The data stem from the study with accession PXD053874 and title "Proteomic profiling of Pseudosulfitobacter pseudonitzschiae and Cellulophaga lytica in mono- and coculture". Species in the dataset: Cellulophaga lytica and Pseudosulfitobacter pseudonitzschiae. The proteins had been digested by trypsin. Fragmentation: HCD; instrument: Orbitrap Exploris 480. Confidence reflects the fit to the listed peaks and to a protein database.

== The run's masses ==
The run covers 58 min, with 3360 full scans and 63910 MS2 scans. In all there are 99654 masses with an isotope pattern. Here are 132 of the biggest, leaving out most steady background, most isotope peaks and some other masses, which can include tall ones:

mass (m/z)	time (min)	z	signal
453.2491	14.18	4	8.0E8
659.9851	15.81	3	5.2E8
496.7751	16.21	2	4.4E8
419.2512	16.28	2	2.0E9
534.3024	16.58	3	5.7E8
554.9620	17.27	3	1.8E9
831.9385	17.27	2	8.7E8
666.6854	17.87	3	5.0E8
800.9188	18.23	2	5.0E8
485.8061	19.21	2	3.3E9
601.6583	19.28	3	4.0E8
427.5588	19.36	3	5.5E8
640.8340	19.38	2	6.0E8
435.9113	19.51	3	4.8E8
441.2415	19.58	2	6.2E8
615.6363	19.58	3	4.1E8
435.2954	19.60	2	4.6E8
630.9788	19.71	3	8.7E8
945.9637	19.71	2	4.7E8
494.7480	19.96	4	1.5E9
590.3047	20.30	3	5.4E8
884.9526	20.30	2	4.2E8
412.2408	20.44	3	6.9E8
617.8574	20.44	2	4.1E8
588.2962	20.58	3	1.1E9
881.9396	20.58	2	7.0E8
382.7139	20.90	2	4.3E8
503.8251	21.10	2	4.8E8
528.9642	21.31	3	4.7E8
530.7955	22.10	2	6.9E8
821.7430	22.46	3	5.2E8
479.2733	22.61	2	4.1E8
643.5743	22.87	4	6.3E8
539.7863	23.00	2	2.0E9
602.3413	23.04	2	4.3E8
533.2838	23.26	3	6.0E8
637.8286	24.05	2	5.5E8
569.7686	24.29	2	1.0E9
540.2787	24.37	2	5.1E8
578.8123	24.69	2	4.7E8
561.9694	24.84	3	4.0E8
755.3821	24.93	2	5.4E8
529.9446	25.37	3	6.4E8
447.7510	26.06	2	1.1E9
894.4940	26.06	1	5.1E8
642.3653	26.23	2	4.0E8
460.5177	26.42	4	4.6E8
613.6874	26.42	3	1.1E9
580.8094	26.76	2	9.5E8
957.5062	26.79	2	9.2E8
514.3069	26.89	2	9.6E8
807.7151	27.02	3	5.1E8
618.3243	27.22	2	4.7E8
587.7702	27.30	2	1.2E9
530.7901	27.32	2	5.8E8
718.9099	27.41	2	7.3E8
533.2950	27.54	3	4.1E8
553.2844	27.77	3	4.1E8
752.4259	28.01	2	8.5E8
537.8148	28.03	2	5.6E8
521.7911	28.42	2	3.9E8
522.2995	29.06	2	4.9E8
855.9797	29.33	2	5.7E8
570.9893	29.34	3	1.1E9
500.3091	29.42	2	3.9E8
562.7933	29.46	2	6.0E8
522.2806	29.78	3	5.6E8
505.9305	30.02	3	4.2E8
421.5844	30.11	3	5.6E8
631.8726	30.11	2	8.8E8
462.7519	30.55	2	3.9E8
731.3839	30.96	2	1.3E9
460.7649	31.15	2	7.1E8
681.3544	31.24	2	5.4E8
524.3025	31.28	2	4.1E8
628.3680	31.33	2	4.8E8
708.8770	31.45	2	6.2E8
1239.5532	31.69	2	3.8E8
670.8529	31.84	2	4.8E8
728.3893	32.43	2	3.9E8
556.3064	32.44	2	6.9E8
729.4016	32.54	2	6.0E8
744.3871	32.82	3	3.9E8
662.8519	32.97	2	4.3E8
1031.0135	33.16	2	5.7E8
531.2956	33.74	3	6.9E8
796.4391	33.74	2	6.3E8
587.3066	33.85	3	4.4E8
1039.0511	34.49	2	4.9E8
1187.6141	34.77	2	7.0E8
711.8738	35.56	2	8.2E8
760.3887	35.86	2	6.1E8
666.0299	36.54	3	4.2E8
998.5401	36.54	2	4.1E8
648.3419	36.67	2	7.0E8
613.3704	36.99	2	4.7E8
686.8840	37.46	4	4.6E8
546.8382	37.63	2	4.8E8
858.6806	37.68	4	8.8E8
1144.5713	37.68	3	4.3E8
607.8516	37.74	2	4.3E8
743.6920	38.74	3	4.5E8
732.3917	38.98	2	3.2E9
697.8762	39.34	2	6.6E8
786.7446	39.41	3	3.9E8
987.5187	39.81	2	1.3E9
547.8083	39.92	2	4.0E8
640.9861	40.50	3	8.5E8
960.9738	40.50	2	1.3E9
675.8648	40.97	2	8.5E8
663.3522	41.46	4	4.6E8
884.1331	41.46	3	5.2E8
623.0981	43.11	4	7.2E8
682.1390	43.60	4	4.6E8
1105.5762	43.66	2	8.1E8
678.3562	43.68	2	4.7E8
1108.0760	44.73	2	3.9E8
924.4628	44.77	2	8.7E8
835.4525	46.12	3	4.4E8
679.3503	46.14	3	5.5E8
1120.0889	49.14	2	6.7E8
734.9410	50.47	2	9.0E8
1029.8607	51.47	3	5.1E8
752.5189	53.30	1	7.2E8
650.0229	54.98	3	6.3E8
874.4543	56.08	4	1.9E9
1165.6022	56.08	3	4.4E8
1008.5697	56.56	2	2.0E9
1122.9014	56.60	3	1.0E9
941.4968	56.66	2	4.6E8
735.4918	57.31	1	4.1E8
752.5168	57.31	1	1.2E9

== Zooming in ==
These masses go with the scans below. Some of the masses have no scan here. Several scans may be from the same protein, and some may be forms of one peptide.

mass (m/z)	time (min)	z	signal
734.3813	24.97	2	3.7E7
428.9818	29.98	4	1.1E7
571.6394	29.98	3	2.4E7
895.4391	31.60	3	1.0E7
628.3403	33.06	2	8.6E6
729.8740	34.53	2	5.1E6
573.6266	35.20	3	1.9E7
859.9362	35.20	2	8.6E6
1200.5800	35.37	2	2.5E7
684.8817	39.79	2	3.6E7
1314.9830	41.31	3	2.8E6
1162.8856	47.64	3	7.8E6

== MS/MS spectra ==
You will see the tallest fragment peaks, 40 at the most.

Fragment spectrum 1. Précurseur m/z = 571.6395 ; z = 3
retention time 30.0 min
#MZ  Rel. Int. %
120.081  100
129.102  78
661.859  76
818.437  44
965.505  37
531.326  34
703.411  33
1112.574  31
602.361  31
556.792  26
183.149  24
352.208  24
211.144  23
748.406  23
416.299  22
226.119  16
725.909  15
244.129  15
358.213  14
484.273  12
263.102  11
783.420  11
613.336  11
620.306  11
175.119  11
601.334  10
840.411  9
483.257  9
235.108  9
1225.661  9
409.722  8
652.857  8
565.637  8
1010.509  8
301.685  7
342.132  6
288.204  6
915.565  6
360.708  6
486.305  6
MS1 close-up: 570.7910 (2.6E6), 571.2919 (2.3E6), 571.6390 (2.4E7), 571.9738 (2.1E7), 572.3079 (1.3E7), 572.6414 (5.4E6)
Ions assigned: 175.12 y1+ +R, 288.20 y2+ +I, 416.30 y3+ +K, 531.33 y4+ +D, 602.36 y5+ +A, 301.69 y5++, 703.41 y6+ +T, 352.21 y6++, 818.44 y7+ +D, 409.72 y7++, 965.51 y8+ +F, 483.26 y8++, 1112.57 y9+ +F, 556.79 y9++, 1225.66 y10+ +L, 613.34 y10++, 661.86 y11++ +P, 725.91 y12++ +K, 484.27 y12+++, 783.42 y13++ +D, 263.10 b2+ +FD, 601.33 b5+ +KPL, 748.41 b6+ +F, 1010.51 b8+ +FD, 652.86 y11-H2O++, 235.11 a2+, 565.64 prec-H2O+++, 183.15 int PL-CO, 211.14 int PL, 244.13 int DK, 358.21 int PLF, 486.31 int KPLF, 620.31 int PLFFD, 120.08 imm F
Assignment: FDKPLFFDTADKIR
Probability: 0.99

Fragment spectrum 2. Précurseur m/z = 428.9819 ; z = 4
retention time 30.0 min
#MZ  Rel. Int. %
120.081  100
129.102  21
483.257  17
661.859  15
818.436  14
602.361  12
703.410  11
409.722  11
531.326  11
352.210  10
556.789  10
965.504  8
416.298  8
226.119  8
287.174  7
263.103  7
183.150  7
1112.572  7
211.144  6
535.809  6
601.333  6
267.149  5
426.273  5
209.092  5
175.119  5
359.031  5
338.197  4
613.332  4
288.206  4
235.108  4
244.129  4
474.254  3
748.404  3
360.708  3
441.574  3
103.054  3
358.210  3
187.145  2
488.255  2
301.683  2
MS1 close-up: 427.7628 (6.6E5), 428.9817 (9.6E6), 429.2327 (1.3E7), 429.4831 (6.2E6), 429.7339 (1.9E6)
Same neutral mass as scan 1, in a different charge state and at about the same time. The peaks in common include that scan's y7+, y7++, y8+, y8++, y9+, y9++, y10++ and y11++.
Ions assigned: 175.12 y1+ +R, 288.21 y2+ +I, 416.30 y3+ +K, 531.33 y4+ +D, 602.36 y5+ +A, 301.68 y5++, 703.41 y6+ +T, 352.21 y6++, 818.44 y7+ +D, 409.72 y7++, 965.50 y8+ +F, 483.26 y8++, 1112.57 y9+ +F, 556.79 y9++, 613.33 y10++ +L, 661.86 y11++ +P, 441.57 y11+++, 263.10 b2+ +FD, 488.26 b4+ +KP, 601.33 b5+ +L, 748.40 b6+ +F, 474.25 y8-H2O++, 235.11 a2+, 183.15 int PL-CO, 211.14 int PL, 244.13 int DK, 358.21 int PLF, 120.08 imm F
Assignment: FDKPLFFDTADKIR
Probability: 0.99

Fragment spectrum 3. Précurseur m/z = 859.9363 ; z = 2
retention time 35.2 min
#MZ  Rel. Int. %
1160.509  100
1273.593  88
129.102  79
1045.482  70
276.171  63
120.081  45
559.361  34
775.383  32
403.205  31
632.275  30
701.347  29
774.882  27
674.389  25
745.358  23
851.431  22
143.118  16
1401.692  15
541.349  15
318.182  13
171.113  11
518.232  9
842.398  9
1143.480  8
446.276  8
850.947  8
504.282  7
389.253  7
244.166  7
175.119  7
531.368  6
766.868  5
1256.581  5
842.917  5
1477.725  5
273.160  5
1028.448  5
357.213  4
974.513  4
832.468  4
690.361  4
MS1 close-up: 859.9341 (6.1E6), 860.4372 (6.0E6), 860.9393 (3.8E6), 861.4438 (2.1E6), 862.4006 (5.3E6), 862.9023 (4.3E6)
Ions assigned: 175.12 y1+ +R, 403.21 y3+ +NN, 518.23 y4+ +D, 632.28 y5+ +N, 745.36 y6+ +I, 1045.48 y8+ +WN, 1160.51 y9+ +D, 1273.59 y10+ +L, 1401.69 y11+ +K, 701.35 y11++, 774.88 y12++ +F, 171.11 b2+ +GI, 318.18 b3+ +F, 446.28 b4+ +K, 559.36 b5+ +L, 674.39 b6+ +D, 974.51 b8+ +WN, 1028.45 y8-NH3+, 1143.48 y9-NH3+, 541.35 b5-H2O+, 143.12 a2+, 531.37 a5+, 276.17 int FK, 357.21 int KLD, 389.25 int IFK, 504.28 int FKLD, 120.08 imm F, 775.38 y12++ isotope
Assignment: GIFKLDWNINDNNR
Probability: 0.99

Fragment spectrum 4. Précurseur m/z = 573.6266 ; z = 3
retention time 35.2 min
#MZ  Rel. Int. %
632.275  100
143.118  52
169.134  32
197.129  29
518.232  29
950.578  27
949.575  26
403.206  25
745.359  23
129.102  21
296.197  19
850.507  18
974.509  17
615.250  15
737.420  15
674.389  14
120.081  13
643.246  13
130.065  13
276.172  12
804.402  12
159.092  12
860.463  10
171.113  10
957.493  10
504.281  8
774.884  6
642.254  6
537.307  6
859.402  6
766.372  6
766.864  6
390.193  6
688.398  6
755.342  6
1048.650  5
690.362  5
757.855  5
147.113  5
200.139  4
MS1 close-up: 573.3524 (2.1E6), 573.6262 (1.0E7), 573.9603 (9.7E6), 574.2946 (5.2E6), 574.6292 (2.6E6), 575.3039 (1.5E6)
Same neutral mass as scan 3, at another charge and at about the same time. The peaks in common include that scan's b2+, b6+, b8+, y3+, y4+, y5+, y6+ and y12++.
Ions assigned: 403.21 y3+ +NNR, 518.23 y4+ +D, 632.28 y5+ +N, 745.36 y6+ +I, 859.40 y7+ +N, 774.88 y12++, 171.11 b2+ +GI, 674.39 b6+, 860.46 b7+ +W, 974.51 b8+ +N, 615.25 y5-NH3+, 766.37 y12-NH3++, 957.49 b8-NH3+, 143.12 a2+, 276.17 int FK, 504.28 int FKLD, 120.08 imm F, 159.09 imm W
Assignment: GIFKLDWNINDNNR
Probability: 0.99

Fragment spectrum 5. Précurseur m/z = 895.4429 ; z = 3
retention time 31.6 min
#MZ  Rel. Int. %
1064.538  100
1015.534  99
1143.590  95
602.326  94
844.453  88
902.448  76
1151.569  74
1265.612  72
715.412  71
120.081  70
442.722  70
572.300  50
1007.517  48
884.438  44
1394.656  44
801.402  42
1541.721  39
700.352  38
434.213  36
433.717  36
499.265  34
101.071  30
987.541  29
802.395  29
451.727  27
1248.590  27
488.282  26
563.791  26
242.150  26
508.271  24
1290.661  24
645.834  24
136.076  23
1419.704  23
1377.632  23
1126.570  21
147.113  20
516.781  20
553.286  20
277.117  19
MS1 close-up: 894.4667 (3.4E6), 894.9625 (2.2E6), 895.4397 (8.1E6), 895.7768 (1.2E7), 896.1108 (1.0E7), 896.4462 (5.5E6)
Ions assigned: 147.11 y1+ +K, 488.28 y4+ +NNL, 602.33 y5+ +N, 715.41 y6+ +I, 844.45 y7+ +E, 1007.52 y8+ +Y, 1064.54 y9+ +G, 1151.57 y10+ +S, 1265.61 y11+ +N, 1394.66 y12+ +E, 1541.72 y13+ +F, 553.29 b5+, 700.35 b6+ +F, 801.40 b7+ +T, 902.45 b8+ +T, 451.73 b8++, 1015.53 b9+ +L, 508.27 b9++, 1143.59 b10+ +Q, 572.30 b10++, 1290.66 b11+ +F, 645.83 b11++, 1419.70 b12+ +E, 1248.59 y11-NH3+, 1377.63 y12-NH3+, 884.44 b8-H2O+, 442.72 b8-H2O++, 499.27 b9-H2O++, 1126.57 b10-NH3+, 563.79 b10-NH3++, 101.07 a1+, 987.54 a9+, 242.15 int LQ, 277.12 int FE, 120.08 imm F, 136.08 imm Y
Assignment: QRGPNFTTLQFENSGYEINNNLK
Probability: 0.98

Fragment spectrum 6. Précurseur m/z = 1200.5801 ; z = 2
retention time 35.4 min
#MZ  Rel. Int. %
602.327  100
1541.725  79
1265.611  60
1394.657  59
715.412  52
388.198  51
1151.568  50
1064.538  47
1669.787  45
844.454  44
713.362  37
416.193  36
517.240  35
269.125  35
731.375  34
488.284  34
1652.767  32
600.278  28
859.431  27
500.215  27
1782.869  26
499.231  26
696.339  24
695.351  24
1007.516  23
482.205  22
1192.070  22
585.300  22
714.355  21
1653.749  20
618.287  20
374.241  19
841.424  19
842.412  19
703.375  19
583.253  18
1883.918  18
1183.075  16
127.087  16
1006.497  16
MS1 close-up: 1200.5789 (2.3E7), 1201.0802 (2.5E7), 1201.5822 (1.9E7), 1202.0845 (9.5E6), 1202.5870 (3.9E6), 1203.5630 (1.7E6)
Compared with scan 5, this peptide measures about 284.16 Da lighter. The peaks in common include scan 5's y6+, y7+, y8+, y9+, y10+, y11+, y12+ and y13+. Moved by the same mass: that scan's b5+ to 269.13 (b3+ here), b6+ to 416.19 (b4+ here), b7+ to 517.24 (b5+ here), b8+ to 618.29 (b6+ here), b9+ to 731.38 (b7+ here).
Ions assigned: 374.24 y3+ +NLK, 488.28 y4+ +N, 602.33 y5+ +N, 715.41 y6+ +I, 844.45 y7+ +E, 1007.52 y8+ +Y, 1064.54 y9+ +G, 1151.57 y10+ +S, 1265.61 y11+ +N, 1394.66 y12+ +E, 1541.73 y13+ +F, 1669.79 y14+ +Q, 1782.87 y15+ +L, 1883.92 y16+ +T, 269.13 b3+ +GPN, 416.19 b4+ +F, 517.24 b5+ +T, 618.29 b6+ +T, 731.38 b7+ +L, 859.43 b8+ +Q, 1006.50 b9+ +F, 585.30 y5-NH3+, 1652.77 y14-NH3+, 499.23 b5-H2O+, 500.22 b5-NH3+, 600.28 b6-H2O+, 713.36 b7-H2O+, 841.42 b8-H2O+, 842.41 b8-NH3+, 127.09 a2+, 388.20 a4+, 703.38 a7+, 1192.07 prec-NH3++
Assignment: GPNFTTLQFENSGYEINNNLK
Probability: 0.99

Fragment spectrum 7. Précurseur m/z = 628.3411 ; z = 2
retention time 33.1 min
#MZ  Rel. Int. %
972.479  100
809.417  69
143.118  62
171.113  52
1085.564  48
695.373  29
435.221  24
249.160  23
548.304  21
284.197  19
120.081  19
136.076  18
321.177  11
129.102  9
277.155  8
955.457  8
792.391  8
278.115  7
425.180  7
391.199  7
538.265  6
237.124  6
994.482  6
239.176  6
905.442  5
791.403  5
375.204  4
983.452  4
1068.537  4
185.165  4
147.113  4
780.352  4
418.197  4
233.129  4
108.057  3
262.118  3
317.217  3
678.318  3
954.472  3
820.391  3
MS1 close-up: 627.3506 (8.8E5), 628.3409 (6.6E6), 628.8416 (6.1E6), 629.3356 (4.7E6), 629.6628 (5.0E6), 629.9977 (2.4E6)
Ions assigned: 147.11 y1+ +K, 321.18 y3+ +SS, 435.22 y4+ +N, 548.30 y5+ +L, 695.37 y6+ +F, 809.42 y7+ +N, 972.48 y8+ +Y, 1085.56 y9+ +I, 171.11 b2+ +AV, 284.20 b3+ +I, 129.10 y1-H2O+, 418.20 y4-NH3+, 791.40 y7-H2O+, 792.39 y7-NH3+, 954.47 y8-H2O+, 955.46 y8-NH3+, 1068.54 y9-NH3+, 143.12 a2+, 249.16 int IY-CO, 262.12 int NF, 277.16 int IY, 278.12 int YN, 375.20 int NFL, 391.20 int IYN, 425.18 int YNF, 538.27 int IYNF, 120.08 imm F, 136.08 imm Y
Assignment: AVIYNFLNSSK
Probability: 0.99

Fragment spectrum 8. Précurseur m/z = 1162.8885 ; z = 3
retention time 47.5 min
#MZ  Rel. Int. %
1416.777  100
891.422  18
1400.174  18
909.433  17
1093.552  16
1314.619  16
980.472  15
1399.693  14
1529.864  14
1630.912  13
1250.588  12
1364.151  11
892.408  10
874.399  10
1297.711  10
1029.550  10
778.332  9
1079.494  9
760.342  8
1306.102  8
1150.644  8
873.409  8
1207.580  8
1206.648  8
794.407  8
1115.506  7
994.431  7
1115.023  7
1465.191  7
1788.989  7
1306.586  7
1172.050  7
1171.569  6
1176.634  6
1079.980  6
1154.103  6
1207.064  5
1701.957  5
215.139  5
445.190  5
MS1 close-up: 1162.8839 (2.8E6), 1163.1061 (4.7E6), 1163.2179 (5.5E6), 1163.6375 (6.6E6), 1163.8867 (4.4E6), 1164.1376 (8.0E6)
Ions assigned: 994.43 y18++, 1079.49 y20++ +GI, 1115.02 y21++ +A, 1171.57 y22++ +L, 1207.06 y23++ +A, 1250.59 y24++ +S, 1314.62 y25++ +Q, 1364.15 y26++ +V, 1399.69 y27++ +A, 1465.19 y28++ +M, 445.19 b4+, 760.34 b7+ +LMA, 1306.10 y25-NH3++, 215.14 a2+
Assignment: LESDLMAVQSALAGIGYDTGRYEGFTYGGESTK
Probability: 0.90

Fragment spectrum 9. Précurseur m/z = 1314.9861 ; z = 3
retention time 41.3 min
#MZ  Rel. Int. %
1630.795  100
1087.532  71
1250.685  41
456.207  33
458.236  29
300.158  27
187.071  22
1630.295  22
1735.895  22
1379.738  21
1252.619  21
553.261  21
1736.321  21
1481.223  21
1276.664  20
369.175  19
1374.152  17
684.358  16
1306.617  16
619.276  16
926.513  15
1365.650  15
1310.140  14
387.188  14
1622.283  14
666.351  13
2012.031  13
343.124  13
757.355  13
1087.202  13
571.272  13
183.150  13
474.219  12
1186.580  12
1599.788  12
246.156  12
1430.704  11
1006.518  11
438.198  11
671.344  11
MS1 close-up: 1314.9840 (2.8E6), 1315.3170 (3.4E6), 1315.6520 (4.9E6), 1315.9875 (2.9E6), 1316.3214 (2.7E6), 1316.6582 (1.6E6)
Ions assigned: 1276.66 y11+, 1599.79 y14+ +GHE, 1630.30 y30++, 187.07 b2+ +DA, 300.16 b3+ +L, 387.19 b4+ +S, 474.22 b5+ +S, 571.27 b6+ +P, 684.36 b7+ +I, 369.18 b4-H2O+, 456.21 b5-H2O+, 553.26 b6-H2O+, 666.35 b7-H2O+, 1374.15 b27-NH3++
Assignment: DALSSPIPAMTIQDGNGSNYIVVGHEPFSINNTLDQK
Probability: 0.60

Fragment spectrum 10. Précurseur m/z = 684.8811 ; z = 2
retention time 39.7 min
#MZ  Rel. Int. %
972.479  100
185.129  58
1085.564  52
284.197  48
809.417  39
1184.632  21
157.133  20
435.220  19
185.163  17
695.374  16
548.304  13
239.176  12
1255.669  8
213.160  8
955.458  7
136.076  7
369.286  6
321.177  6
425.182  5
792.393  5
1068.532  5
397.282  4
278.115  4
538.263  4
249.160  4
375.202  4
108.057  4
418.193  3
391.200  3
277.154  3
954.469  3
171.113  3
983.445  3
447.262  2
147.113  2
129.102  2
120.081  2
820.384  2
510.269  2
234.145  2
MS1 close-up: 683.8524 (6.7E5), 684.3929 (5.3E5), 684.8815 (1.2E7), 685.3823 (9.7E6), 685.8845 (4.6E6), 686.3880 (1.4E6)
Against scan 7, this peptide measures about 113.08 Da heavier. Recurring here: that scan's y1+, y3+, y4+, y5+, y6+, y7+, y8+ and y9+. Shifted by that mass: scan 7's b2+ to 284.20 (b3+ here), b3+ to 397.28 (b4+ here).
Ions assigned: 147.11 y1+ +K, 234.15 y2+ +S, 321.18 y3+ +S, 435.22 y4+ +N, 548.30 y5+ +L, 695.37 y6+ +F, 809.42 y7+ +N, 972.48 y8+ +Y, 1085.56 y9+ +I, 1184.63 y10+ +V, 1255.67 y11+ +A, 185.13 b2+ +LA, 284.20 b3+ +V, 397.28 b4+ +I, 129.10 y1-H2O+, 418.19 y4-NH3+, 792.39 y7-NH3+, 954.47 y8-H2O+, 955.46 y8-NH3+, 1068.53 y9-NH3+, 157.13 a2+, 369.29 a4+, 171.11 int AV, 185.16 int VI-CO, 213.16 int VI, 249.16 int IY-CO, 277.15 int IY, 278.12 int YN, 375.20 int NFL, 391.20 int IYN, 425.18 int YNF, 447.26 int AVIY, 538.26 int IYNF, 120.08 imm F, 136.08 imm Y
Assignment: LAVIYNFLNSSK
Probability: 0.99

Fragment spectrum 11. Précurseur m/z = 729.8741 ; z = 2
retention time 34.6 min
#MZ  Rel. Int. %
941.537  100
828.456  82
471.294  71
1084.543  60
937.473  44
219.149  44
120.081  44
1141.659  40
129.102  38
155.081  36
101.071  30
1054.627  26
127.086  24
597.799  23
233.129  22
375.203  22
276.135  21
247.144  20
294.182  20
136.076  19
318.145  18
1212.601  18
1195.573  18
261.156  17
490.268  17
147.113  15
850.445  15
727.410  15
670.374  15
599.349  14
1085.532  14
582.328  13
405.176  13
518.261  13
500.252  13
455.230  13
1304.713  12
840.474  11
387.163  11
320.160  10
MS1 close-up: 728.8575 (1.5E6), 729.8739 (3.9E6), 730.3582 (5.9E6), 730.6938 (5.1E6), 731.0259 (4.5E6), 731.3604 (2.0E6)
Ions assigned: 147.11 y1+ +K, 294.18 y2+ +F, 850.45 y7+, 937.47 y8+ +S, 1084.54 y9+ +F, 1212.60 y10+ +Q, 247.14 b2+ +VF, 375.20 b3+ +Q, 129.10 y1-H2O+, 1195.57 y10-NH3+, 597.80 y10-H2O++, 219.15 a2+, 101.07 imm Q, 120.08 imm F
Assignment: VFQFSNNTNIFK
Probability: 0.99

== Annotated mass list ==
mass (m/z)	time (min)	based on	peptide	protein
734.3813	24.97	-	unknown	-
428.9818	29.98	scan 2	FDKPLFFDTADKIR	TonB-dependent receptor plug (F0RHN4)
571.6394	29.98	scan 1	FDKPLFFDTADKIR	TonB-dependent receptor plug (F0RHN4)
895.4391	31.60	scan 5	QRGPNFTTLQFENSGYEINNNLK	TonB-dependent receptor plug (F0RHN4)
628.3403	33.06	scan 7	AVIYNFLNSSK	TonB-dependent receptor plug (F0RHN4)
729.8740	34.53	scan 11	VFQFSNNTNIFK	TonB-dependent receptor plug (F0RHN4)
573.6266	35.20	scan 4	GIFKLDWNINDNNR	TonB-dependent receptor plug (F0RHN4)
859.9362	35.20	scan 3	GIFKLDWNINDNNR	TonB-dependent receptor plug (F0RHN4)
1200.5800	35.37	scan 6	GPNFTTLQFENSGYEINNNLK	TonB-dependent receptor plug (F0RHN4)
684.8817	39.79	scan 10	LAVIYNFLNSSK	TonB-dependent receptor plug (F0RHN4)
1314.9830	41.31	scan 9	DALSSPIPAMTIQDGNGSNYIVVGHEPFSINNTLDQK (uncertain)	TonB-dependent receptor plug (F0RHN4), if the peptide is right
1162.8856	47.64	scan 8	LESDLMAVQSALAGIGYDTGRYEGFTYGGESTK	TonB-dependent receptor plug (F0RHN4)

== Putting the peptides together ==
- Scans 1, 2, 3, 4, 5, 6, 7, 8, 10 and 11: 8 peptides of TonB-dependent receptor plug (Celly_0308, F0RHN4). These scans cover residues 323-381, 392-414, 481-492 and 599-612 of its 1051 residues. Scan 9 may belong here too.